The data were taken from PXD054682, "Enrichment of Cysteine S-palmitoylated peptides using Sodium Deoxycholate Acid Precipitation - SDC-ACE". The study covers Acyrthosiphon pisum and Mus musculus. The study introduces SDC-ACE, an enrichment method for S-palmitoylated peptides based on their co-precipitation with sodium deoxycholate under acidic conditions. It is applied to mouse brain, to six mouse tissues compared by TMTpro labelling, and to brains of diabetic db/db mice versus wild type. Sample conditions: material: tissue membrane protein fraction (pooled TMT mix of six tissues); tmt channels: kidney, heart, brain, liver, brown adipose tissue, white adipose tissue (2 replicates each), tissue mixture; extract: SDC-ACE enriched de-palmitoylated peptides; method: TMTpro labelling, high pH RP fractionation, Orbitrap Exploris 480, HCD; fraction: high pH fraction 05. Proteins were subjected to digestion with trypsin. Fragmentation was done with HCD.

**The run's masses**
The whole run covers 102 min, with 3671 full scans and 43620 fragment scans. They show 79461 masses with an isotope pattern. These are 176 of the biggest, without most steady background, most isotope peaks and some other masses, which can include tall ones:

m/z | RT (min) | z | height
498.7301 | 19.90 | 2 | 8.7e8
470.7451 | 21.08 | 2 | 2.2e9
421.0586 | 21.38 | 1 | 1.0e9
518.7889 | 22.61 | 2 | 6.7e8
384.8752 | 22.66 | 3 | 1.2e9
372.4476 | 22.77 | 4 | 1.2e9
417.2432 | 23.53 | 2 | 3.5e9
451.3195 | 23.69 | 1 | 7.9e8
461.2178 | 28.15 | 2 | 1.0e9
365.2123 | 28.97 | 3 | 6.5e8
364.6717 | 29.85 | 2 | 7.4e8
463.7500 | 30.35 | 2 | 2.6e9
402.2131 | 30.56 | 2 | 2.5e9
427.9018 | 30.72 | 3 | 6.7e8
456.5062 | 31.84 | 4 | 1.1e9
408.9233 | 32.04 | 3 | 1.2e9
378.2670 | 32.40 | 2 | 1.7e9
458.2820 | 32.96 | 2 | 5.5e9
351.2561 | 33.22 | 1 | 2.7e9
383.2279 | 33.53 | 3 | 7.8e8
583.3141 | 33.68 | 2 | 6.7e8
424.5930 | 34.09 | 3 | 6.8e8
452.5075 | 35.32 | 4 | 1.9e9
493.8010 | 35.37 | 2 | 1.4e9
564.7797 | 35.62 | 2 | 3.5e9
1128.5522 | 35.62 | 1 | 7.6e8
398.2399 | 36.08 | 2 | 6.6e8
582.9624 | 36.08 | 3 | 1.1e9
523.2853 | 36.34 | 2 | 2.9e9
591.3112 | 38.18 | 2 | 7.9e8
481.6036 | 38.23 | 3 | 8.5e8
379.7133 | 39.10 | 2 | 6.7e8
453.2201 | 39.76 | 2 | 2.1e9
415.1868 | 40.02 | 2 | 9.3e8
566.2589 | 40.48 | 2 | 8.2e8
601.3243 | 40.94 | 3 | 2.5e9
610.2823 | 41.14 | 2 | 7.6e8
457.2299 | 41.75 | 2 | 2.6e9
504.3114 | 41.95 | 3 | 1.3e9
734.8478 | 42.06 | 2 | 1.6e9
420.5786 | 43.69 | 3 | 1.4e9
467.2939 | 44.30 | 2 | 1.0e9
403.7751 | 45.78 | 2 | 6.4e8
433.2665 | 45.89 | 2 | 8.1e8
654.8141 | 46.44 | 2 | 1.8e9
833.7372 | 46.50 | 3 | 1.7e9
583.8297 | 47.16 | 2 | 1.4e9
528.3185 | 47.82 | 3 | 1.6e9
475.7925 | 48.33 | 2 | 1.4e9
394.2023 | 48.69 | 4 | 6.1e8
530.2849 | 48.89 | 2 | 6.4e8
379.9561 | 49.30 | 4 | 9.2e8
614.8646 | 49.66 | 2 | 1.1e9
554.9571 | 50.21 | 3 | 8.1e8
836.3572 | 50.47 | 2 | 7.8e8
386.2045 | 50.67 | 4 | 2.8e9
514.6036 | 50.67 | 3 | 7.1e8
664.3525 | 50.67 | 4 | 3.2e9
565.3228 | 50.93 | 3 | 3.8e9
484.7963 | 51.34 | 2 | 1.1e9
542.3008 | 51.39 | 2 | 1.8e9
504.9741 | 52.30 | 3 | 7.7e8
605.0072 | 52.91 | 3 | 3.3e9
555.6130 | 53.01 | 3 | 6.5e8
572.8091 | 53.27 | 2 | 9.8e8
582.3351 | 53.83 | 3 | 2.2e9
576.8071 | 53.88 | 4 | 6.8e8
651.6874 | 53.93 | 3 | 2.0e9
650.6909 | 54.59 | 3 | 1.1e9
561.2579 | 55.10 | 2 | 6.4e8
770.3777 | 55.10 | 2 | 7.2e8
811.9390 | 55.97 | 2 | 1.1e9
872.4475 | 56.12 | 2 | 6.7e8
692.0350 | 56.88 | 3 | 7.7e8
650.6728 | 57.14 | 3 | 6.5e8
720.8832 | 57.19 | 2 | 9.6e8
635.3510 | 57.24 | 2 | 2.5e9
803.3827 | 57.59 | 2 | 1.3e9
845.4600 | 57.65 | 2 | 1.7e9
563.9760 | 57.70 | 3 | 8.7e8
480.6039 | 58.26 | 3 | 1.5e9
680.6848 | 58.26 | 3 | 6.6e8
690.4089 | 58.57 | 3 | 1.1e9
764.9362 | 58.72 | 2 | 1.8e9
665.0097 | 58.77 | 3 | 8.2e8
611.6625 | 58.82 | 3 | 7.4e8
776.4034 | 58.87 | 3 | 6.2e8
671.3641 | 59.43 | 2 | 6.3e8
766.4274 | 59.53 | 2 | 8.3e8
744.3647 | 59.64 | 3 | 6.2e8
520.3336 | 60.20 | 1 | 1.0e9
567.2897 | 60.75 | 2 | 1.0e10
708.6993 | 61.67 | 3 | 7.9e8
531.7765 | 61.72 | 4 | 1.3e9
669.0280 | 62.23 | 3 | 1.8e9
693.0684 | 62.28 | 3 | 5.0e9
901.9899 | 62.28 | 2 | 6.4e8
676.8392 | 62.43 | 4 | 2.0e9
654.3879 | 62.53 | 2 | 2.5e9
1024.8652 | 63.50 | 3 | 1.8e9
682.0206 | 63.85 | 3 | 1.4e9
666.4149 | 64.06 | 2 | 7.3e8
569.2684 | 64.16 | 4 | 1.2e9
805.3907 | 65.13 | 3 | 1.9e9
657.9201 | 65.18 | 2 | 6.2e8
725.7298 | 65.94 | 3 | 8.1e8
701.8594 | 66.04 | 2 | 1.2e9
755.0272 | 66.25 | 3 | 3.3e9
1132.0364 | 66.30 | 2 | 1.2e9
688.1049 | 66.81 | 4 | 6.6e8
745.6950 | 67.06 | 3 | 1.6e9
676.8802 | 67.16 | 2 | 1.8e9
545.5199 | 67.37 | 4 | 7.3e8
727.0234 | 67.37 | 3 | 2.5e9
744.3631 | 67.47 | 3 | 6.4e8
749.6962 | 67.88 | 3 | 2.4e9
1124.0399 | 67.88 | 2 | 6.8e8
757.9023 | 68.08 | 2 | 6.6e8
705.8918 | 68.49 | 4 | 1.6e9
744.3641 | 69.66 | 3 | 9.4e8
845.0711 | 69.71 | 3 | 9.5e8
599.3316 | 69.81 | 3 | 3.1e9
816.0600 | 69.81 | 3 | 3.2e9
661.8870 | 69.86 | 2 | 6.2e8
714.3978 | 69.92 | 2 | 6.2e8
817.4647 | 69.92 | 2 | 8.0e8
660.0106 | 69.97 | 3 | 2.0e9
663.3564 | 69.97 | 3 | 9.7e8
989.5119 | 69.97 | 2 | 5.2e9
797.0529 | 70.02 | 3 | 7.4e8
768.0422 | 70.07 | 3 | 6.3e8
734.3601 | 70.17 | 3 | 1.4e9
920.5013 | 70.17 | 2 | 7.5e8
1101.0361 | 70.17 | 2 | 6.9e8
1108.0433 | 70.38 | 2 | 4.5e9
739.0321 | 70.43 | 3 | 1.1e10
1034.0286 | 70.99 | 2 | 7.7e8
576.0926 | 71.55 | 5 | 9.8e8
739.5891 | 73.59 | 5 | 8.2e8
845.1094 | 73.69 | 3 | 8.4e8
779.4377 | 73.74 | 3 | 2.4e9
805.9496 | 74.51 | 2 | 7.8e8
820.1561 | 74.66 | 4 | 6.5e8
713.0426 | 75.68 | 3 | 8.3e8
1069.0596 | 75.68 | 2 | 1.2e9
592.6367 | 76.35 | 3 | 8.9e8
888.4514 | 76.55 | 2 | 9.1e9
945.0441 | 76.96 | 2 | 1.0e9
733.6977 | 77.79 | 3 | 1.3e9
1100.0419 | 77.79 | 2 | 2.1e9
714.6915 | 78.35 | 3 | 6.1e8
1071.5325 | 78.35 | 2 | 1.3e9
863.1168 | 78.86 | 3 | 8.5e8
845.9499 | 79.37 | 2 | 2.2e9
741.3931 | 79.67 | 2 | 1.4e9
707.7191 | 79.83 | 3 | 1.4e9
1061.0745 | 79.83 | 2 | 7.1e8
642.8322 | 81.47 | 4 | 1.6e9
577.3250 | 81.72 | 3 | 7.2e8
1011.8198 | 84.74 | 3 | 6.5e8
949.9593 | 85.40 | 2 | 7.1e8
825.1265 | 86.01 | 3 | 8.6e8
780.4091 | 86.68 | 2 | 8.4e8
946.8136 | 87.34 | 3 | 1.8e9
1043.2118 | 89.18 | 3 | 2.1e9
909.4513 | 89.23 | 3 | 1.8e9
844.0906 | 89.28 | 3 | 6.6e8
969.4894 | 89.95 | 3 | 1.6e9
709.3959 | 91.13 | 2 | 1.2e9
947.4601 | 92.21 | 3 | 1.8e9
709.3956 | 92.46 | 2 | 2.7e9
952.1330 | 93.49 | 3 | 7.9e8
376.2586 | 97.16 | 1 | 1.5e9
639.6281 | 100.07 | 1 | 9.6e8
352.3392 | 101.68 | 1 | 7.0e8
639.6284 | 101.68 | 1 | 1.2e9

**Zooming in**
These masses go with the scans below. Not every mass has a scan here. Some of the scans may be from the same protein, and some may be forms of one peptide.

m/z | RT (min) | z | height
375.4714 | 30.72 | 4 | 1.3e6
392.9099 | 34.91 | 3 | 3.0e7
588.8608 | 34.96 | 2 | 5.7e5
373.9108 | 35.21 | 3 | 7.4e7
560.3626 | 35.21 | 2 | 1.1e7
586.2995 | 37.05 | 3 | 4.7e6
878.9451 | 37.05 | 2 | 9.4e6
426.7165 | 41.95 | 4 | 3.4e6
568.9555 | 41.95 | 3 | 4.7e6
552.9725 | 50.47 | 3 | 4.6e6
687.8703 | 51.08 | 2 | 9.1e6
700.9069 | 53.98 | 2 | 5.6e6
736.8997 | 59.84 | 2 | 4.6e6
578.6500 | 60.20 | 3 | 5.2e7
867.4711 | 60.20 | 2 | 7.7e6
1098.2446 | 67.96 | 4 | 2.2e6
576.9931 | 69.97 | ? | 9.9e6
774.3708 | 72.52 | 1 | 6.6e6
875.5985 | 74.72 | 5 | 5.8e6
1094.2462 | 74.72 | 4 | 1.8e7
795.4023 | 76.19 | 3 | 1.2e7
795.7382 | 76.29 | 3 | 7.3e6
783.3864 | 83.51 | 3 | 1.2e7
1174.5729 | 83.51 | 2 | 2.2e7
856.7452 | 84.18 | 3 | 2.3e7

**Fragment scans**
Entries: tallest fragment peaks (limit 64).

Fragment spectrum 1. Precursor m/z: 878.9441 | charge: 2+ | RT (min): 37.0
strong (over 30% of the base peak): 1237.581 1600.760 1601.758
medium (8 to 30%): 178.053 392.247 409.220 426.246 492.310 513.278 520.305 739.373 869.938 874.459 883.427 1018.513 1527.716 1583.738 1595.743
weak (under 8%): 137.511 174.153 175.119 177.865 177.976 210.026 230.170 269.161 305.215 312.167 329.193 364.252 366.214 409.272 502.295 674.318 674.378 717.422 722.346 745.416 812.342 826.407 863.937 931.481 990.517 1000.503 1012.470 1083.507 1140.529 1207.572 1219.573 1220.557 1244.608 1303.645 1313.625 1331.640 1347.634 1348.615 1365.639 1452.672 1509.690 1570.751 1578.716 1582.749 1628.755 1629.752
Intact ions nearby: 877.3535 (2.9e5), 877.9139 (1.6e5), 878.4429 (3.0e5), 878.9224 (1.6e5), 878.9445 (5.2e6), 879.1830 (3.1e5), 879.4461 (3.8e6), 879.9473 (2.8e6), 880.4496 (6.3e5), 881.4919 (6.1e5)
Suggested sequence: (tmtpro)-SQPGAEGSPESPPGR - 99%
Source protein: Muscarinic acetylcholine receptor M1 (Chrm1, P12657)
Peaks accounted for: 175.119 is y1, 305.215 is intact tag, 312.167 is y3-NH3, 329.193 is y3, 364.252 is a1, 392.247 is b1, 409.220 is y4-NH3, 426.246 is y4, 492.310 is a2, 502.295 is b2-H2O, 513.278 is y5, 520.305 is b2, 674.318 is y14-H2O++, 674.378 is b4, 717.422 is a5, 722.346 is y7-NH3, 739.373 is y7, 745.416 is b5, 826.407 is y8, 869.938 is p-H2O++, 874.459 is b6, 883.427 is y9, 931.481 is b7, 990.517 is a8, 1000.503 is b8-H2O, 1012.470 is y10, 1018.513 is b8, 1083.507 is y11, 1140.529 is y12, 1219.573 is y13-H2O, 1220.557 is y13-NH3, 1237.581 is y13, 1244.608 is b10, 1303.645 is a11, 1313.625 is b11-H2O, 1331.640 is b11, 1347.634 is y14-H2O, 1348.615 is y14-NH3, 1365.639 is y14

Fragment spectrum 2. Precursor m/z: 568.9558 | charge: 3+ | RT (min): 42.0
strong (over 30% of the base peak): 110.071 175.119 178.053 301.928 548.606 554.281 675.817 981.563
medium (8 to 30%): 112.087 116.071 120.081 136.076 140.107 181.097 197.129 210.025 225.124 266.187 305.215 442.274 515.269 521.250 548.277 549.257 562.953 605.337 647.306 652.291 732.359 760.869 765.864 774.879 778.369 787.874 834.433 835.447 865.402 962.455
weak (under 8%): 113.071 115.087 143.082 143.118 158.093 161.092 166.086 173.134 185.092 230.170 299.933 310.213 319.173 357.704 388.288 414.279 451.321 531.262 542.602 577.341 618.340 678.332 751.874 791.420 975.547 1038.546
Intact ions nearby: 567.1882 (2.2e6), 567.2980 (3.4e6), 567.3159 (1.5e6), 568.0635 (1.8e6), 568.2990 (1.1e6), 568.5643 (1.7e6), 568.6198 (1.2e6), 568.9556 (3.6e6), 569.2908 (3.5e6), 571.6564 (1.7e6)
Suggested sequence: (tmtpro)-HYHPSC(cam)ALC(cam)VR isolated at M+1 - 99%
Source protein: Actin-binding LIM protein 2 (Ablim2, Q8BL65)
Peaks accounted for: 110.071 is imm(H), 112.087 is imm(R-NH3), 136.076 is imm(Y), 158.093 is y1-NH3, 175.119 is y1, 305.215 is intact tag, 414.279 is a1, 442.274 is b1, 577.341 is a2, 605.337 is b2, 618.340 is y5, 778.369 is y6, 865.402 is y7, 962.455 is y8

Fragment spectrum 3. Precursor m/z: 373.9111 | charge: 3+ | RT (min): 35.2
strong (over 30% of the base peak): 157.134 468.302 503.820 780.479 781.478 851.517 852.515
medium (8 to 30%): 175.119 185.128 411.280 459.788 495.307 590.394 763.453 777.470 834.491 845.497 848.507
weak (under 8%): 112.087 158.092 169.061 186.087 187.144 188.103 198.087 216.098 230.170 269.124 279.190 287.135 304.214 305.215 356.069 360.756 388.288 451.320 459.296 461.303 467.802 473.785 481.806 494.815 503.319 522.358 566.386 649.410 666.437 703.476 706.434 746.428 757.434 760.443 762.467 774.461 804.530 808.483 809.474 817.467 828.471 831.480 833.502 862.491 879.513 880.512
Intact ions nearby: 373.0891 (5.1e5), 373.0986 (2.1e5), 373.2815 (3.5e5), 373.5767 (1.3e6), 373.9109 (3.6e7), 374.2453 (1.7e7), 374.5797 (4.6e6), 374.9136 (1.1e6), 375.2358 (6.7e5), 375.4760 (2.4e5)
Suggested sequence: LANTLK(tmtpro)R - 99%
Source protein: Acetyl-coenzyme A synthetase 2-like, mitochondrial (Acss1, Q99NB1)
Peaks accounted for: 112.087 is imm(R-NH3), 157.134 is a2, 158.092 is y1-NH3, 175.119 is y1, 185.128 is b2, 186.087 is int AN, 188.103 is int NT-CO, 198.087 is int NT-H2O, 216.098 is int NT, 269.124 is int ANT-H2O, 287.135 is int ANT, 304.214 is y2++, 305.215 is intact tag, 360.756 is y3++, 411.280 is y4++, 459.296 is y5-H2O++, 459.788 is y5-NH3++, 468.302 is y5++, 494.815 is y6-H2O++, 495.307 is y6-NH3++, 503.820 is y6++, 590.394 is y2-NH3, 703.476 is y3-NH3, 804.530 is y4-NH3

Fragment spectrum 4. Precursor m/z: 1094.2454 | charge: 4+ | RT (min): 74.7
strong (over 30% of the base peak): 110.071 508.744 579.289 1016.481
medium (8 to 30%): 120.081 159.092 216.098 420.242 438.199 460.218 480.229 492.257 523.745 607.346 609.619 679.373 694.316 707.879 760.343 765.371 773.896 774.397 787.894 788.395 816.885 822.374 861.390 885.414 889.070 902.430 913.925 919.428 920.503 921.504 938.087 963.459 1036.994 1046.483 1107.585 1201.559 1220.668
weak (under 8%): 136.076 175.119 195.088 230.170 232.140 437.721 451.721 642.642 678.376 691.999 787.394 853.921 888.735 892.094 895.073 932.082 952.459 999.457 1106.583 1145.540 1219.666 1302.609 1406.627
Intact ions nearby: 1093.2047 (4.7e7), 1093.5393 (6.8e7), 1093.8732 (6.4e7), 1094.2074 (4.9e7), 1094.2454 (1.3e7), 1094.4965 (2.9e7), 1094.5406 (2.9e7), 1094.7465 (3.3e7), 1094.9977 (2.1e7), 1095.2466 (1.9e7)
Suggested sequence: (tmtpro)-DNSGSHGSPTSGMLHGVFFSC(cam)NTEFNTGQPPQDSPYGR - 99%
Source protein: Phytanoyl-CoA hydroxylase-interacting protein (Phyhip, Q8K0S0)
Peaks accounted for: 110.071 is imm(H), 120.081 is imm(F), 136.076 is imm(Y), 175.119 is y1, 195.088 is int HG, 216.098 is int NT, 232.140 is y2, 420.242 is b1, 438.199 is int PPQD, 451.721 is b6++, 460.218 is y8++, 480.229 is b7++, 492.257 is y4, 508.744 is y9++, 523.745 is b8++, 579.289 is y5, 609.619 is b16+++, 642.642 is b17+++, 694.316 is y6, 760.343 is b13++, 765.371 is b5, 816.885 is b14++, 822.374 is y7, 885.414 is b15++, 902.430 is b6, 913.925 is b16++, 919.428 is y8, 963.459 is b17++, 999.457 is y9-NH3, 1016.481 is y9, 1036.994 is b18++, 1046.483 is b8, 1145.540 is b20-NH3++, 1201.559 is y11, 1302.609 is y12

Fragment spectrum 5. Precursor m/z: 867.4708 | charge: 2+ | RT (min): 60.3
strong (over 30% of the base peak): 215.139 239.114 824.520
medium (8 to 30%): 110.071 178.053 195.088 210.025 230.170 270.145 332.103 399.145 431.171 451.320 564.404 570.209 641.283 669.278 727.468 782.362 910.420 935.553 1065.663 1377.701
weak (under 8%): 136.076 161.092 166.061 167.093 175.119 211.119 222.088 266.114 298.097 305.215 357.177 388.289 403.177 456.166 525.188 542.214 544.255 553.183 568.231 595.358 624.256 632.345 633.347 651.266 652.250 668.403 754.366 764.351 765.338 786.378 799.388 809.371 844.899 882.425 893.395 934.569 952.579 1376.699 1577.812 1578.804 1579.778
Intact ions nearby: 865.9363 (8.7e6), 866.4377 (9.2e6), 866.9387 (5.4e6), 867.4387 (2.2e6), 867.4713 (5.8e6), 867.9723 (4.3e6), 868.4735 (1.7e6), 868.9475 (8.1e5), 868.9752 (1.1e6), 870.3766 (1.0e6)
Suggested sequence: THC(cam)GNVLQPYLK(tmtpro) - 99%
Source protein: Phytanoyl-CoA hydroxylase-interacting protein (Phyhip, Q8K0S0)
Peaks accounted for: 110.071 is imm(H), 136.076 is imm(Y), 211.119 is a2, 239.114 is b2, 298.097 is int HC(cam), 305.215 is intact tag, 332.103 is int C(cam)GN, 399.145 is b3, 431.171 is int C(cam)GNV, 451.320 is y1, 456.166 is b4, 542.214 is a5, 553.183 is b5-NH3, 564.404 is y2, 570.209 is b5, 641.283 is a6, 651.266 is b6-H2O, 652.250 is b6-NH3, 668.403 is y9++, 669.278 is b6, 727.468 is y3, 754.366 is a7, 764.351 is b7-H2O, 765.338 is b7-NH3, 782.362 is b7, 824.520 is y4, 882.425 is a8, 893.395 is b8-NH3, 910.420 is b8, 935.553 is y5-NH3, 952.579 is y5, 1065.663 is y6

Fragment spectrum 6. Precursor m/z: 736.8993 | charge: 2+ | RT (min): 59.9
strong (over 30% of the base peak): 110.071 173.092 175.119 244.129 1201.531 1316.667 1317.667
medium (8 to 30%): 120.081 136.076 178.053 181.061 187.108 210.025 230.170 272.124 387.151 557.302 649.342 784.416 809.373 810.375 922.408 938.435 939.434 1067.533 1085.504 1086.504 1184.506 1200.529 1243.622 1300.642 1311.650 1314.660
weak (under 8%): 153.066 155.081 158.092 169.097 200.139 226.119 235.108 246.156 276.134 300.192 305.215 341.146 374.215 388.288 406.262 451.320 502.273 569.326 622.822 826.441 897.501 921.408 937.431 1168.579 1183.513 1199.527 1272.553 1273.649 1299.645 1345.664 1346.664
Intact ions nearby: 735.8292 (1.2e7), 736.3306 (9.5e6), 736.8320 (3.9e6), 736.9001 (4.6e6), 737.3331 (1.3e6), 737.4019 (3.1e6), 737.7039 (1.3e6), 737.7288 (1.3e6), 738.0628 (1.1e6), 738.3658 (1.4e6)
Suggested sequence: (tmtpro)-TYTNLC(cam)QLR - 90%
Source protein: Serine protease HTRA1 (Htra1, Q9R118)
Peaks accounted for: 136.076 is imm(Y), 158.092 is y1-NH3, 175.119 is y1, 305.215 is intact tag, 406.262 is b1, 569.326 is b2, 784.416 is b4, 897.501 is b5, 1067.533 is y8

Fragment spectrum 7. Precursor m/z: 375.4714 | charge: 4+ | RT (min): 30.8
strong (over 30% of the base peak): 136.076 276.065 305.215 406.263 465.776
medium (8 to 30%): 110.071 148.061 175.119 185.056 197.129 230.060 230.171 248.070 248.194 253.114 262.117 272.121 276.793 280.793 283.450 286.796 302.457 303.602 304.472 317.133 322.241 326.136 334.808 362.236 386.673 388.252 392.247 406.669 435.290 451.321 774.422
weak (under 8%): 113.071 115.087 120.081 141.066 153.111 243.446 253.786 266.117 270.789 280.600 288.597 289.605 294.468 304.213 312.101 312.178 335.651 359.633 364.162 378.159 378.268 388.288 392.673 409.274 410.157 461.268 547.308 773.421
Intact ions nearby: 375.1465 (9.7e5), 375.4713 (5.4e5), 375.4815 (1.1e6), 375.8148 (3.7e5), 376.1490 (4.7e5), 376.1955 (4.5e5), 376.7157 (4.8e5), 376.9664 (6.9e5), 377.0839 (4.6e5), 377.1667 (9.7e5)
Suggested sequence: (tmtpro)-TYGEHK(tmtpro)R - 95%
Source protein: N-acetylneuraminate-9-phosphate synthase (Nans, Q99J77)
Peaks accounted for: 110.071 is imm(H), 136.076 is imm(Y), 175.119 is y1, 304.213 is y2++, 305.215 is intact tag, 378.268 is a1, 406.263 is b1, 465.776 is y5++, 547.308 is y6++

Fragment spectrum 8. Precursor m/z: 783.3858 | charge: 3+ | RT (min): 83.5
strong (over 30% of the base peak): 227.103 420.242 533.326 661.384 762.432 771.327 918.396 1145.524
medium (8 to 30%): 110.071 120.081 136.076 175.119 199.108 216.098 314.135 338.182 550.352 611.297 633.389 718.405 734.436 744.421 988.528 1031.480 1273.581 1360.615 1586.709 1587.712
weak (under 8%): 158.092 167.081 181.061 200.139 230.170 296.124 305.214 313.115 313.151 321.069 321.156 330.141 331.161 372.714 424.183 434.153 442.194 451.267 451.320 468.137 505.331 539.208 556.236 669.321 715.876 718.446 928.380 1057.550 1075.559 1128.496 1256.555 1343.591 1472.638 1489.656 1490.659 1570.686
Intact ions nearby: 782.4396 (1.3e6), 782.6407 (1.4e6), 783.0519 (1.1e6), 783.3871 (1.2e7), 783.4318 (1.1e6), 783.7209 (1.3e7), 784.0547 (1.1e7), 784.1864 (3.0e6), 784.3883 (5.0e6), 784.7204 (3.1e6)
Suggested sequence: (tmtpro)-DLQTPESQNLFC(cam)C(cam)LYR - 99%
Source protein: Protein VAC14 homolog (Vac14, Q80WQ2)
Peaks accounted for: 120.081 is imm(F), 136.076 is imm(Y), 158.092 is y1-NH3, 175.119 is y1, 199.108 is int TP, 216.098 is int SQ, 227.103 is int PE, 296.124 is int PES-H2O, 305.214 is intact tag, 314.135 is int PES, 321.069 is int C(cam)C(cam), 321.156 is y2-NH3, 330.141 is int SQN, 338.182 is y2, 420.242 is b1, 434.153 is int C(cam)C(cam)L, 442.194 is int PESQ, 451.267 is y3, 468.137 is int FC(cam)C(cam), 505.331 is a2, 533.326 is b2, 556.236 is int PESQN, 611.297 is y4, 633.389 is a3, 661.384 is b3, 669.321 is int PESQNL, 734.436 is a4, 744.421 is b4-H2O, 762.432 is b4, 771.327 is y5, 918.396 is y6, 988.528 is b6, 1031.480 is y7, 1057.550 is b7-H2O, 1075.559 is b7, 1128.496 is y8-NH3, 1145.524 is y8, 1256.555 is y9-NH3, 1273.581 is y9, 1343.591 is y10-NH3, 1360.615 is y10, 1472.638 is y11-NH3, 1489.656 is y11, 1490.659 is y11 isotope, 1586.709 is y12, 1587.712 is y12 isotope

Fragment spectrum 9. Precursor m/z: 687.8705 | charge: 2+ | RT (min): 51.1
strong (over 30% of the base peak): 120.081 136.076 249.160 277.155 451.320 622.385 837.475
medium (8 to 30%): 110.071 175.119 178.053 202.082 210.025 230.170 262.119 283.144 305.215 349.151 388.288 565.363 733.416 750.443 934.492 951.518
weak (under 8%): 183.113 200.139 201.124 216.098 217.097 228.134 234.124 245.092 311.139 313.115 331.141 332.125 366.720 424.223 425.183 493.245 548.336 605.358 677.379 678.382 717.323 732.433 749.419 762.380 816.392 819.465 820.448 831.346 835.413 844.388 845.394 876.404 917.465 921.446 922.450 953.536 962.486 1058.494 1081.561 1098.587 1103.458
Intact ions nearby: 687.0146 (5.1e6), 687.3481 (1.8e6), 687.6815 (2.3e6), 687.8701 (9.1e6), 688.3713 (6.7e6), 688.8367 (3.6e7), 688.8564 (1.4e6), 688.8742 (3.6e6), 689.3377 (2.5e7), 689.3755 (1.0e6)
Suggested sequence: LYFNSQGNK(tmtpro) - 99%
Source protein: DmX-like protein 2 (Dmxl2, Q8BPN8)
Peaks accounted for: 120.081 is imm(F), 136.076 is imm(Y), 202.082 is int NS, 216.098 is int SQ, 234.124 is int FN-CO, 249.160 is a2, 262.119 is int FN, 277.155 is b2, 283.144 is int YF-CO, 305.215 is intact tag, 311.139 is int YF, 331.141 is int FNS-H2O, 349.151 is int FNS, 424.223 is b3, 425.183 is int YFN, 451.320 is y1, 548.336 is y2-NH3, 565.363 is y2, 605.358 is y3-NH3, 622.385 is y3, 732.433 is y4-H2O, 733.416 is y4-NH3, 750.443 is y4, 819.465 is y5-H2O, 820.448 is y5-NH3, 837.475 is y5, 934.492 is y6-NH3, 951.518 is y6, 1081.561 is y7-NH3, 1098.587 is y7

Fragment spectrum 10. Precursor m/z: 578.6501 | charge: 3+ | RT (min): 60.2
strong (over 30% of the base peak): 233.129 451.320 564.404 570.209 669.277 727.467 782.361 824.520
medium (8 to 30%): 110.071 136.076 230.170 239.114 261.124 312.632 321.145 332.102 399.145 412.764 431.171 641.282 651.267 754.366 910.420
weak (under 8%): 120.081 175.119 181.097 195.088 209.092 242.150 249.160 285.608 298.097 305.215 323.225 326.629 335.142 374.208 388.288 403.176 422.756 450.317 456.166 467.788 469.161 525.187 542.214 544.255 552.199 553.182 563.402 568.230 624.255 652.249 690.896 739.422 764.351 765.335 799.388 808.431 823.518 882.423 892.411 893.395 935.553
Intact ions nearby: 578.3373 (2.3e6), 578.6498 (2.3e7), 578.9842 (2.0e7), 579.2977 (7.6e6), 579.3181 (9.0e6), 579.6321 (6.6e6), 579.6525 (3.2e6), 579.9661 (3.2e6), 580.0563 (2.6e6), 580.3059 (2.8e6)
Same neutral mass as scan 5, in a different charge state and at about the same time. Shared peaks include that scan's b5, b6, b7, b8, y1, y2, y3 and y4.
Suggested sequence: THC(cam)GNVLQPYLK(tmtpro) - 99%
Source protein: Phytanoyl-CoA hydroxylase-interacting protein (Phyhip, Q8K0S0)
Peaks accounted for: 110.071 is imm(H), 136.076 is imm(Y), 233.129 is int PY-CO, 239.114 is b2, 242.150 is int LQ, 261.124 is int PY, 285.608 is b5++, 298.097 is int HC(cam), 305.215 is intact tag, 326.629 is b6-NH3++, 332.102 is int C(cam)GN, 335.142 is b6++, 374.208 is int PYL, 399.145 is b3, 412.764 is y4++, 431.171 is int C(cam)GNV, 451.320 is y1, 456.166 is b4, 469.161 is int HC(cam)GN, 542.214 is a5, 552.199 is b5-H2O, 553.182 is b5-NH3, 564.404 is y2, 570.209 is b5, 641.282 is a6, 651.267 is b6-H2O, 652.249 is b6-NH3, 669.277 is b6, 727.467 is y3, 754.366 is a7, 764.351 is b7-H2O, 765.335 is b7-NH3, 782.361 is b7, 808.431 is y11-NH3++, 824.520 is y4, 882.423 is a8, 892.411 is b8-H2O, 893.395 is b8-NH3, 910.420 is b8, 935.553 is y5-NH3

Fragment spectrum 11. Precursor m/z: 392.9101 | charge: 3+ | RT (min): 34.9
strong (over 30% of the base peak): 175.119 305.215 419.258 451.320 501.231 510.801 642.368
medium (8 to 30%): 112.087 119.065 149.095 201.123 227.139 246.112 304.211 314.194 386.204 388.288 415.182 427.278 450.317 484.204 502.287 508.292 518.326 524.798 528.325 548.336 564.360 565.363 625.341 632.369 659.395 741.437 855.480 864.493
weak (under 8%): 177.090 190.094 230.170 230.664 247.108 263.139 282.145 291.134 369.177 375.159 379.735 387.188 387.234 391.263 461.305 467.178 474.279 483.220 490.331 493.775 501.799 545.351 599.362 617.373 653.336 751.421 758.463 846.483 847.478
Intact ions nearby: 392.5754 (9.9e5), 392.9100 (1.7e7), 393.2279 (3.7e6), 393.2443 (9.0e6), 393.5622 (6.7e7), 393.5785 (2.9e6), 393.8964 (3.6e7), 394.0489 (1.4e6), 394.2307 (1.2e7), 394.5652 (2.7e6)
Suggested sequence: (tmtpro)-NVNTLRR - 95%
Source protein: DmX-like protein 2 (Dmxl2, Q8BPN8)
Peaks accounted for: 112.087 is imm(R-NH3), 175.119 is y1, 305.215 is intact tag, 314.194 is y2-NH3, 379.735 is y6++, 387.234 is p-NH3+++, 391.263 is a1, 419.258 is b1, 427.278 is y3-NH3, 490.331 is a2, 501.799 is b6++, 518.326 is b2, 528.325 is y4-NH3, 545.351 is y4, 632.369 is b3, 642.368 is y5-NH3, 659.395 is y5, 741.437 is y6-NH3, 758.463 is y6

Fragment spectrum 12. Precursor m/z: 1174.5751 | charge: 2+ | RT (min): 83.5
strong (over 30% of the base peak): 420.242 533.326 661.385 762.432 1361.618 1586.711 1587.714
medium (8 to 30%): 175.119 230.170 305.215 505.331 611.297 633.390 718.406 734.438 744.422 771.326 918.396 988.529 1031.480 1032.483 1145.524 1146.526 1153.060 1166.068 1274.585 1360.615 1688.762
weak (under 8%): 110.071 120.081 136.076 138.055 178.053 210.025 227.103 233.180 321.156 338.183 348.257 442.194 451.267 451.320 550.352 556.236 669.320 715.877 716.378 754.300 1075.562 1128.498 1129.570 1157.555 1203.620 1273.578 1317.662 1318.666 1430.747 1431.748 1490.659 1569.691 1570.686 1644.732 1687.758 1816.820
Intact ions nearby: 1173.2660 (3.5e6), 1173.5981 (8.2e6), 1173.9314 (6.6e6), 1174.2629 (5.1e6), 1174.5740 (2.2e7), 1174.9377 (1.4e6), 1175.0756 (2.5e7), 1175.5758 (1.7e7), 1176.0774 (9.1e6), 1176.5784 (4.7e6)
Same neutral mass as scan 8, at another charge and at about the same time. The peaks in common include scan 8's y4, y5, y6, y7, y8, y9, y10 and y12.
Suggested sequence: (tmtpro)-DLQTPESQNLFC(cam)C(cam)LYR - 99%
Source protein: Protein VAC14 homolog (Vac14, Q80WQ2)
Peaks accounted for: 120.081 is imm(F), 136.076 is imm(Y), 175.119 is y1, 227.103 is int PE, 305.215 is intact tag, 321.156 is y2-NH3, 338.183 is y2, 420.242 is b1, 442.194 is int PESQ, 451.267 is y3, 505.331 is a2, 533.326 is b2, 556.236 is int PESQN, 611.297 is y4, 633.390 is a3, 661.385 is b3, 669.320 is int PESQNL, 734.438 is a4, 744.422 is b4-H2O, 754.300 is y5-NH3, 762.432 is b4, 771.326 is y5, 918.396 is y6, 988.529 is b6, 1031.480 is y7, 1032.483 is y7 isotope, 1075.562 is b7, 1128.498 is y8-NH3, 1145.524 is y8, 1146.526 is y8 isotope, 1166.068 is p-NH3++, 1203.620 is b8, 1273.578 is y9, 1317.662 is b9, 1318.666 is b9 isotope, 1360.615 is y10, 1361.618 is y10 isotope, 1430.747 is b10, 1431.748 is b10 isotope, 1569.691 is y12-NH3, 1570.686 is y12-NH3 isotope, 1586.711 is y12, 1687.758 is y13

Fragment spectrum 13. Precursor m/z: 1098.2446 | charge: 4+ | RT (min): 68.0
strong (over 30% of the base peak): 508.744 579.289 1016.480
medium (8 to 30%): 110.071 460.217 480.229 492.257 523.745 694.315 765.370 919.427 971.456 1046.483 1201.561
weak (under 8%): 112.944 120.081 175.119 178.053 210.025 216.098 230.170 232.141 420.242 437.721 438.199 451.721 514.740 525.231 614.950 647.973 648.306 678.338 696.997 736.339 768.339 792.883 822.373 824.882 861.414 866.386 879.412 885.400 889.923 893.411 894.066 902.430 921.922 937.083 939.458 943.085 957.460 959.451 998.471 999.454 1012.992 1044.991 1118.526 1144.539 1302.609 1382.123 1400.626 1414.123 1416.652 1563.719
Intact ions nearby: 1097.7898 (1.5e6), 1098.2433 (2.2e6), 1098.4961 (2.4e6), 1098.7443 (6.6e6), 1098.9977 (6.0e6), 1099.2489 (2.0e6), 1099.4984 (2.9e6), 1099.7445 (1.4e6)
Against scan 4, the neutral mass is about 16.00 Da heavier. The peaks in common include scan 4's y6, y7, y8, y8++, y9, y9++, y11 and y12. Shifted by that mass, divided by the ion's charge: scan 4's b13++ to 768.339, b14++ to 824.882, b15++ to 893.411, b16++ to 921.922, b16+++ to 614.950.
Suggested sequence: (tmtpro)-DNSGSHGSPTSGM(ox)LHGVFFSC(cam)NTEFNTGQPPQDSPYGR - 99%
Source protein: Phytanoyl-CoA hydroxylase-interacting protein (Phyhip, Q8K0S0)
Peaks accounted for: 110.071 is imm(H), 120.081 is imm(F), 175.119 is y1, 216.098 is int NT, 232.141 is y2, 420.242 is b1, 438.199 is int PPQD, 451.721 is b6++, 460.217 is y8++, 480.229 is b7++, 492.257 is y4, 508.744 is y9++, 514.740 is b8-H2O++, 523.745 is b8++, 525.231 is int PPQDS, 579.289 is y5, 614.950 is b16+++, 647.973 is b17+++, 648.306 is b17+++ isotope, 678.338 is b4, 694.315 is y6, 696.997 is b18+++, 765.370 is b5, 768.339 is b13++, 822.373 is y7, 824.882 is b14++, 866.386 is b22+++, 885.400 is b6-NH3, 893.411 is b15++, 902.430 is b6, 919.427 is y8, 921.922 is b16++, 943.085 is b24+++, 959.451 is b7, 971.456 is b17++, 998.471 is y9-H2O, 999.454 is y9-NH3, 1016.480 is y9, 1044.991 is b18++, 1046.483 is b8, 1118.526 is b19++, 1144.539 is y10, 1201.561 is y11, 1302.609 is y12, 1414.123 is b24++, 1416.652 is y13, 1563.719 is y14

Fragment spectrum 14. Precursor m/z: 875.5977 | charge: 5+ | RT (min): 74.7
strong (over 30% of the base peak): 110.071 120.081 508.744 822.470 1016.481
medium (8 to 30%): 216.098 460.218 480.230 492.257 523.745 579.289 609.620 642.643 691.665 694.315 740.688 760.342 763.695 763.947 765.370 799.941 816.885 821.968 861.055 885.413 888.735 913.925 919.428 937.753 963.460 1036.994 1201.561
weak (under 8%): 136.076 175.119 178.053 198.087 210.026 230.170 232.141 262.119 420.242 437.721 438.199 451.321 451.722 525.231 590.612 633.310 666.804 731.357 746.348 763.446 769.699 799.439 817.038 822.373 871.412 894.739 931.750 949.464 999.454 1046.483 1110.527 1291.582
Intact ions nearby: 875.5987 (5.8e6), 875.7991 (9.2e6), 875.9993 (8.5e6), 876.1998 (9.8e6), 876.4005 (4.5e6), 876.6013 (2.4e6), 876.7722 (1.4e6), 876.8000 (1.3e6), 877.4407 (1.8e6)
The same neutral mass as scan 4, at another charge and at about the same time. Recurring here: that scan's y5, y6, y7, y8, y8++, y9, y9++ and y11.
Suggested sequence: (tmtpro)-DNSGSHGSPTSGMLHGVFFSC(cam)NTEFNTGQPPQDSPYGR - 99%
Source protein: Phytanoyl-CoA hydroxylase-interacting protein (Phyhip, Q8K0S0)
Peaks accounted for: 110.071 is imm(H), 120.081 is imm(F), 136.076 is imm(Y), 175.119 is y1, 198.087 is int NT-H2O, 216.098 is int NT, 232.141 is y2, 262.119 is int FN, 420.242 is b1, 438.199 is int PPQD, 451.722 is b6++, 460.218 is y8++, 480.230 is b7++, 492.257 is y4, 508.744 is y9++, 523.745 is b8++, 525.231 is int PPQDS, 579.289 is y5, 590.612 is b15+++, 609.620 is b16+++, 642.643 is b17+++, 691.665 is b18+++, 694.315 is y6, 740.688 is b19+++, 760.342 is b13++, 765.370 is b5, 769.699 is b20+++, 816.885 is b14++, 822.373 is y7, 861.055 is b22+++, 885.413 is b15++, 894.739 is b23+++, 913.925 is b16++, 919.428 is y8, 937.753 is b24+++, 963.460 is b17++, 999.454 is y9-NH3, 1016.481 is y9, 1036.994 is b18++, 1046.483 is b8, 1110.527 is b19++, 1201.561 is y11

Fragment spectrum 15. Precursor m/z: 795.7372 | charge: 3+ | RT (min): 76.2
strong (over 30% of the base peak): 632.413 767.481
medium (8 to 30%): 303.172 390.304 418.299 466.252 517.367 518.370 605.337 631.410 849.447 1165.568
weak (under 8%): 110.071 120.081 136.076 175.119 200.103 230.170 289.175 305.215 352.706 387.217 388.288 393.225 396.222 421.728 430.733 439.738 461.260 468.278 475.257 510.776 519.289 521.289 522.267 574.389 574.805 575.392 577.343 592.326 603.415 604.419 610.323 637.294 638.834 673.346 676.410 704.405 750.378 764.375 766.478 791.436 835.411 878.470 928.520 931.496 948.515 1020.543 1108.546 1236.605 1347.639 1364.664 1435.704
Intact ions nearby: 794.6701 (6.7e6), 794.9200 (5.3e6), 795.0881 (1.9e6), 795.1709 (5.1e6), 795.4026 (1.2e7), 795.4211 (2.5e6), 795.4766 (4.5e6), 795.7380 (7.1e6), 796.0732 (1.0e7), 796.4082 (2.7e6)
Suggested sequence: (tmtpro)-YHVSSAAQAGC(cam)VVLDEAFR isolated at M+1 - 99%
Source protein: Beta-hexosaminidase subunit alpha (Hexa, P29416)
Peaks accounted for: 110.071 is imm(H), 120.081 is imm(F), 136.076 is imm(Y), 175.119 is y1, 303.172 is b2++, 305.215 is intact tag, 352.706 is b3++, 387.217 is b4-H2O++, 393.225 is y3, 396.222 is b4++, 430.733 is b5-H2O++, 439.738 is b5++, 466.252 is b6-H2O++, 468.278 is b1, 475.257 is b6++, 510.776 is b7++, 522.267 is y4, 574.805 is b8++, 577.343 is a2, 605.337 is b2, 610.323 is b9++, 637.294 is y5, 638.834 is b10++, 676.410 is a3, 704.405 is b3, 750.378 is y6, 791.436 is b4, 849.447 is y7, 878.470 is b5, 931.496 is b6-H2O, 948.515 is y8, 1020.543 is b7, 1108.546 is y9, 1165.568 is y10, 1236.605 is y11, 1347.639 is y12-NH3, 1364.664 is y12, 1435.704 is y13

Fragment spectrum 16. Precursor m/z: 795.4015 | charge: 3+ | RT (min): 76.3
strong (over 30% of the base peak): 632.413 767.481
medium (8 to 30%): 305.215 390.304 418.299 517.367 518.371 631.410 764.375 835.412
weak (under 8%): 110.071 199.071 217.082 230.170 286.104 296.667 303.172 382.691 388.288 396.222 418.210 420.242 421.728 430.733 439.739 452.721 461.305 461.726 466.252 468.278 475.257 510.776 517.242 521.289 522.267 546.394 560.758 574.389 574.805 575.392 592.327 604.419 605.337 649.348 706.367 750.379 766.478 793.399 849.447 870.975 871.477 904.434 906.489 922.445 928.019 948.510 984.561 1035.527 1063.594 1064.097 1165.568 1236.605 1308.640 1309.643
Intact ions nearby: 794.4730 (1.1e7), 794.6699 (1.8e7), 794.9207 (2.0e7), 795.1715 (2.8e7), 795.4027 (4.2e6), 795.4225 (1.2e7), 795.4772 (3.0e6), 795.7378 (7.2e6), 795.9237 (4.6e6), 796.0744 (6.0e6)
Suggested sequence: (tmtpro)-YHVSSAAQAGC(cam)VVLDEAFR - 90%
Source protein: Beta-hexosaminidase subunit alpha (Hexa, P29416)
Peaks accounted for: 110.071 is imm(H), 303.172 is b2++, 305.215 is intact tag, 396.222 is b4++, 430.733 is b5-H2O++, 439.739 is b5++, 466.252 is b6-H2O++, 468.278 is b1, 475.257 is b6++, 510.776 is b7++, 522.267 is y4, 574.805 is b8++, 605.337 is b2, 750.379 is y6, 849.447 is y7, 948.510 is y8, 1165.568 is y10, 1236.605 is y11

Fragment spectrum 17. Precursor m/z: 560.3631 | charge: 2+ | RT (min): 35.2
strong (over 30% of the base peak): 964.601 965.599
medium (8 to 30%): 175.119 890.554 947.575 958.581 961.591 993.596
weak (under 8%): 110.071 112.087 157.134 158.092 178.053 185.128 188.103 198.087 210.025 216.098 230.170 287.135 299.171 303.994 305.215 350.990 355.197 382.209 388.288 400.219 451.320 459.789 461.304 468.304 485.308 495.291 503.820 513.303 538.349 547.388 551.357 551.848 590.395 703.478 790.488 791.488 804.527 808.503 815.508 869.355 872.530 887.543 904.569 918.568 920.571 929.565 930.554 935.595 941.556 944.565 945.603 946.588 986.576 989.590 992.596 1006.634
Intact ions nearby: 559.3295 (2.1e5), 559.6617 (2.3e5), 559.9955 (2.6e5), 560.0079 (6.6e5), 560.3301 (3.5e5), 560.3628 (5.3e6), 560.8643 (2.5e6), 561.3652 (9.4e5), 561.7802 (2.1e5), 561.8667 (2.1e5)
Same neutral mass as scan 3, in a different charge state and at about the same time. Recurring here: that scan's b2, y1, y5++ and y6++.
Suggested sequence: LANTLK(tmtpro)R - 99%
Source protein: Acetyl-coenzyme A synthetase 2-like, mitochondrial (Acss1, Q99NB1)
Peaks accounted for: 112.087 is imm(R-NH3), 157.134 is a2, 158.092 is y1-NH3, 175.119 is y1, 185.128 is b2, 299.171 is b3, 305.215 is intact tag, 382.209 is b4-H2O, 400.219 is b4, 459.789 is y5-NH3++, 468.304 is y5++, 485.308 is a5, 495.291 is b5-H2O, 503.820 is y6++, 513.303 is b5, 551.357 is p-H2O++, 551.848 is p-NH3++, 590.395 is y2-NH3, 703.478 is y3-NH3, 804.527 is y4-NH3, 918.568 is y5-NH3, 935.595 is y5, 945.603 is b6, 1006.634 is y6

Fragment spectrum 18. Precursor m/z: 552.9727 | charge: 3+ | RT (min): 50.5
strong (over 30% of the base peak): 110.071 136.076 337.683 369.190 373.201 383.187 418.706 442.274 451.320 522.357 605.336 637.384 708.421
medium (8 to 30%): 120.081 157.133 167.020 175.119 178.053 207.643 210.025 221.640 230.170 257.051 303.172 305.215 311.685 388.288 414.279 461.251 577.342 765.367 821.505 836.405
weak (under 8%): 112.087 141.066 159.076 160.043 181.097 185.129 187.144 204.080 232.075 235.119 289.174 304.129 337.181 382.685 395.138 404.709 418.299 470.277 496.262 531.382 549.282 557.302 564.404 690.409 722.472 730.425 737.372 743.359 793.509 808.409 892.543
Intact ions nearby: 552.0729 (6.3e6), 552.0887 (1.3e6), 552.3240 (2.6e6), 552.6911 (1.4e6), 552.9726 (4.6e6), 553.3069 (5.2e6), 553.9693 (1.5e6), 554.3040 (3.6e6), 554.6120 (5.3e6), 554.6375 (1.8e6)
Suggested sequence: (tmtpro)-HYC(cam)AIADAK(tmtpro) - 99%
Source protein: 1-phosphatidylinositol 4,5-bisphosphate phosphodiesterase gamma-2 (Plcg2, Q8CIH5)
Peaks accounted for: 110.071 is imm(H), 136.076 is imm(Y), 157.133 is int AI-CO, 185.129 is int AI, 204.080 is int C(cam)A-CO, 221.640 is b1++, 232.075 is int C(cam)A, 303.172 is b2++, 305.215 is intact tag, 383.187 is b3++, 395.138 is int YC(cam)A, 414.279 is a1, 418.706 is b4++, 442.274 is b1, 451.320 is y1, 522.357 is y2, 577.342 is a2, 605.336 is b2, 637.384 is y3, 690.409 is y4-H2O, 708.421 is y4, 737.372 is a3, 765.367 is b3, 808.409 is a4, 821.505 is y5, 836.405 is b4, 892.543 is y6

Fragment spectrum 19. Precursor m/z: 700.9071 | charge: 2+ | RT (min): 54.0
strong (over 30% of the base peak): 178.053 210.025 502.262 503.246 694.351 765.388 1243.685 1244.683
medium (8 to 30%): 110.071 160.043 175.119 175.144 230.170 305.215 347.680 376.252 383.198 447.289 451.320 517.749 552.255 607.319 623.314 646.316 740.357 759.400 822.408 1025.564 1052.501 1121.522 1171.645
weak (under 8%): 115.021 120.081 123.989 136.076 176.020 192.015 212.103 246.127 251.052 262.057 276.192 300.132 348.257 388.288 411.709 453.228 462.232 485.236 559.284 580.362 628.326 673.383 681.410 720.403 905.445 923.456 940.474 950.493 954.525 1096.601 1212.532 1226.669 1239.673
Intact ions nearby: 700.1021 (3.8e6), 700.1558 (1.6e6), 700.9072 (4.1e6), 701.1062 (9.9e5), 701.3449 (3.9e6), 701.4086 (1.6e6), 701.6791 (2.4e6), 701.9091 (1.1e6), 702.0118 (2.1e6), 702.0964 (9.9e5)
Suggested sequence: (tmtpro)-AAC(cam)LTEK(tmtpro) - 75%
Source protein: 17-beta-hydroxysteroid dehydrogenase type 6 (Hsd17b6, Q9R092) (or a close relative), if the peptide is right
Peaks accounted for: 305.215 is intact tag, 348.257 is a1, 376.252 is b1, 447.289 is b2, 451.320 is y1, 580.362 is y2, 607.319 is b3, 681.410 is y3, 720.403 is b4, 950.493 is b6, 954.525 is y5, 1025.564 is y6

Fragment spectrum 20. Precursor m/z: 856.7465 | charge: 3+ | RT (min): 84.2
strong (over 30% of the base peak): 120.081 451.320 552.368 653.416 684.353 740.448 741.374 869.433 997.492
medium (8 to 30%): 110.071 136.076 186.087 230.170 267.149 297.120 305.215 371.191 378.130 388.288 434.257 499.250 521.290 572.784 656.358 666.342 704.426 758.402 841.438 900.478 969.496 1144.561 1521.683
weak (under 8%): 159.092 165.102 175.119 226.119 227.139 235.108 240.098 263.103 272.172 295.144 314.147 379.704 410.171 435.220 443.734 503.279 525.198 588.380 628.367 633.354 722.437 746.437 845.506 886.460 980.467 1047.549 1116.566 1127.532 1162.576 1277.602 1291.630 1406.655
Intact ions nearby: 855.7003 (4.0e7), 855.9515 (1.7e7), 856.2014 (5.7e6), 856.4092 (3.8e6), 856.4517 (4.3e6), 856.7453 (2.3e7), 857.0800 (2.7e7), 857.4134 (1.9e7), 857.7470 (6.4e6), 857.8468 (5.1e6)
Suggested sequence: (tmtpro)-ESYGQQFFDDFC(cam)STTK(tmtpro) - 99%
Source protein: 17-beta-hydroxysteroid dehydrogenase type 6 (Hsd17b6, Q9R092)
Peaks accounted for: 120.081 is imm(F), 136.076 is imm(Y), 186.087 is int GQ, 235.108 is int FD-CO, 263.103 is int FD, 267.149 is int FF-CO, 295.144 is int FF, 305.215 is intact tag, 314.147 is int GQQ, 378.130 is int FDD, 410.171 is int FFD, 434.257 is b1, 451.320 is y1, 503.279 is b2-H2O, 521.290 is b2, 525.198 is int FFDD, 552.368 is y2, 572.784 is y7-H2O++, 653.416 is y3, 656.358 is a3, 666.342 is b3-H2O, 684.353 is b3, 722.437 is y4-H2O, 740.448 is y4, 741.374 is b4, 841.438 is a5, 869.433 is b5, 900.478 is y5, 969.496 is a6, 980.467 is b6-NH3, 997.492 is b6, 1047.549 is y6, 1116.566 is a7, 1127.532 is b7-NH3, 1144.561 is b7, 1162.576 is y7, 1277.602 is y8, 1291.630 is b8, 1406.655 is b9, 1521.683 is b10

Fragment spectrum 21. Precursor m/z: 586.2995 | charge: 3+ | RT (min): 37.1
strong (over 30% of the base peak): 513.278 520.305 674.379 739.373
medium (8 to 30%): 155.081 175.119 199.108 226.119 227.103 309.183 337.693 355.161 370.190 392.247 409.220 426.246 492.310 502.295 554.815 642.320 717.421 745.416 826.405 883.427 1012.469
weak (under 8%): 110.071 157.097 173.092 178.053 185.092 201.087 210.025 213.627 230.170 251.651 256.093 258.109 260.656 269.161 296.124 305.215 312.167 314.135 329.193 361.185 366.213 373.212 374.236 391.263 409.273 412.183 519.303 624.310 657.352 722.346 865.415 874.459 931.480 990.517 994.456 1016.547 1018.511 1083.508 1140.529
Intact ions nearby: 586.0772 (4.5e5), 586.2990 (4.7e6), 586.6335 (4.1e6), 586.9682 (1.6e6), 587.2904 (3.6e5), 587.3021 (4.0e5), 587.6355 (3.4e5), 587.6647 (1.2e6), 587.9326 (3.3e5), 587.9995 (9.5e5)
The same neutral mass as scan 1, in a different charge state and at about the same time. Shared peaks include scan 1's y4, y5, y7, y8, y9, y10, y11 and y12.
Suggested sequence: (tmtpro)-SQPGAEGSPESPPGR - 99%
Source protein: Muscarinic acetylcholine receptor M1 (Chrm1, P12657)
Peaks accounted for: 155.081 is int PG, 157.097 is int SP-CO, 173.092 is int AE-CO, 175.119 is y1, 185.092 is int SP, 199.108 is int PE-CO, 201.087 is int AE, 213.627 is y4++, 226.119 is int QP, 227.103 is int PE, 258.109 is int GAE, 296.124 is int SPE-H2O, 305.215 is intact tag, 312.167 is y3-NH3, 314.135 is int SPE, 329.193 is y3, 355.161 is int PGAE, 361.185 is y7-H2O++, 370.190 is y7++, 392.247 is b1, 409.220 is y4-NH3, 412.183 is int PGAEG, 426.246 is y4, 492.310 is a2, 502.295 is b2-H2O, 513.278 is y5, 520.305 is b2, 624.310 is y6-H2O, 642.320 is y6, 657.352 is b4-NH3, 674.379 is b4, 717.421 is a5, 722.346 is y7-NH3, 739.373 is y7, 745.416 is b5, 826.405 is y8, 865.415 is y9-H2O, 874.459 is b6, 883.427 is y9, 931.480 is b7, 990.517 is a8, 994.456 is y10-H2O, 1012.469 is y10, 1018.511 is b8, 1083.508 is y11, 1140.529 is y12

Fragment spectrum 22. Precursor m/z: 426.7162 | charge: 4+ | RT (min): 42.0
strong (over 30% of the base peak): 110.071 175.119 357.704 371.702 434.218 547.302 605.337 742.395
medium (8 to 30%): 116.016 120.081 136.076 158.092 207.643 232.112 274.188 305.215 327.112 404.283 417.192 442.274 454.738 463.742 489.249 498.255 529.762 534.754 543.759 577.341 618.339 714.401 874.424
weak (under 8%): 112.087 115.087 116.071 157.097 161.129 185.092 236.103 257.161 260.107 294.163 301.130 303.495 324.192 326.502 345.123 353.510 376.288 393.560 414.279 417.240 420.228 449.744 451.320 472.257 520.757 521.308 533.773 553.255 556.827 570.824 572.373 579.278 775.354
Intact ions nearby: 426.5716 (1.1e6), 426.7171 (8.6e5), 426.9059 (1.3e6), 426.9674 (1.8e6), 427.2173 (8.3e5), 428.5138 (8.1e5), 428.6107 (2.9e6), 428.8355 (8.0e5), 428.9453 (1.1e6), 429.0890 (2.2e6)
Suggested sequence: (tmtpro)-HYHPSC(cam)ALC(cam)VR - 99%
Source protein: Actin-binding LIM protein 2 (Ablim2, Q8BL65)
Peaks accounted for: 110.071 is imm(H), 112.087 is imm(R-NH3), 136.076 is imm(Y), 157.097 is int PS-CO, 158.092 is y1-NH3, 175.119 is y1, 185.092 is int PS, 232.112 is int C(cam)V-CO, 257.161 is y2-NH3, 260.107 is int C(cam)V, 274.188 is y2, 294.163 is b2-H2O++, 301.130 is int YH, 305.215 is intact tag, 327.112 is int PSC(cam)-H2O, 345.123 is int PSC(cam), 371.702 is b3++, 414.279 is a1, 417.192 is y3-NH3, 420.228 is b4++, 434.218 is y3, 442.274 is b1, 454.738 is b5-H2O++, 463.742 is b5++, 534.754 is b6-H2O++, 543.759 is b6++, 547.302 is y4, 577.341 is a2, 579.278 is b7++, 605.337 is b2, 618.339 is y5, 714.401 is a3, 742.395 is b3

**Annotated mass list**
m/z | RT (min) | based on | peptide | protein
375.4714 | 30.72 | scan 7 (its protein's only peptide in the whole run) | (tmtpro)-TYGEHK(tmtpro)R | Nans (rests on one peptide)
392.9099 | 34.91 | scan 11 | (tmtpro)-NVNTLRR | Dmxl2
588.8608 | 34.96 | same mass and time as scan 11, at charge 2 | (tmtpro)-NVNTLRR | Dmxl2
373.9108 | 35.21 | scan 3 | LANTLK(tmtpro)R | Acss1
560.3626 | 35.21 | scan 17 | LANTLK(tmtpro)R | Acss1
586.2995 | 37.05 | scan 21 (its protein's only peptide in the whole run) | (tmtpro)-SQPGAEGSPESPPGR | Chrm1 (rests on one peptide)
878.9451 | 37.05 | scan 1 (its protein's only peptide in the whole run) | (tmtpro)-SQPGAEGSPESPPGR | Chrm1 (rests on one peptide)
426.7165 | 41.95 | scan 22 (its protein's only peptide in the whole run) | (tmtpro)-HYHPSC(cam)ALC(cam)VR | Ablim2 (rests on one peptide)
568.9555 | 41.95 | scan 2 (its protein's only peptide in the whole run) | (tmtpro)-HYHPSC(cam)ALC(cam)VR isolated at M+1 | Ablim2 (rests on one peptide)
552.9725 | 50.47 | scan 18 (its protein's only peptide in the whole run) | (tmtpro)-HYC(cam)AIADAK(tmtpro) | Plcg2 (rests on one peptide)
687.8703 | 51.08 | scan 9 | LYFNSQGNK(tmtpro) | Dmxl2
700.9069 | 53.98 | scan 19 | (tmtpro)-AAC(cam)LTEK(tmtpro) (uncertain) | Hsd17b6 (or a close relative), if the peptide is right
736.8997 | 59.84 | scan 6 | (tmtpro)-TYTNLC(cam)QLR | Htra1
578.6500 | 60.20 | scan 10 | THC(cam)GNVLQPYLK(tmtpro) | Phyhip
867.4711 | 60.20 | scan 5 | THC(cam)GNVLQPYLK(tmtpro) | Phyhip
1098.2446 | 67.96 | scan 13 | (tmtpro)-DNSGSHGSPTSGM(ox)LHGVFFSC(cam)NTEFNTGQPPQDSPYGR | Phyhip
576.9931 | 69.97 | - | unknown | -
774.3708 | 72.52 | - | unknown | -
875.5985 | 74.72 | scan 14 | (tmtpro)-DNSGSHGSPTSGMLHGVFFSC(cam)NTEFNTGQPPQDSPYGR | Phyhip
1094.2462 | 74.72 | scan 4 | (tmtpro)-DNSGSHGSPTSGMLHGVFFSC(cam)NTEFNTGQPPQDSPYGR | Phyhip
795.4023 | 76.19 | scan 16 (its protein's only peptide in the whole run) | (tmtpro)-YHVSSAAQAGC(cam)VVLDEAFR | Hexa (rests on one peptide)
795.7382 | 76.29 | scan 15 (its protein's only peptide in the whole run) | (tmtpro)-YHVSSAAQAGC(cam)VVLDEAFR isolated at M+1 | Hexa (rests on one peptide)
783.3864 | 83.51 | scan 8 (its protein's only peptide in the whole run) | (tmtpro)-DLQTPESQNLFC(cam)C(cam)LYR | Vac14 (rests on one peptide)
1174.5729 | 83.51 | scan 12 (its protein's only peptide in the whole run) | (tmtpro)-DLQTPESQNLFC(cam)C(cam)LYR | Vac14 (rests on one peptide)
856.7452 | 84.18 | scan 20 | (tmtpro)-ESYGQQFFDDFC(cam)STTK(tmtpro) | Hsd17b6

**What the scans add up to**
- Scans 4, 5, 10, 13 and 14: 2 peptides of Phytanoyl-CoA hydroxylase-interacting protein (Phyhip, Q8K0S0). These scans cover residues 154-203 of its 330 residues.
- Scans 9 and 11: 2 peptides of DmX-like protein 2 (Dmxl2, Q8BPN8). These scans cover residues 1640-1646 and 2808-2816 of its 3032 residues.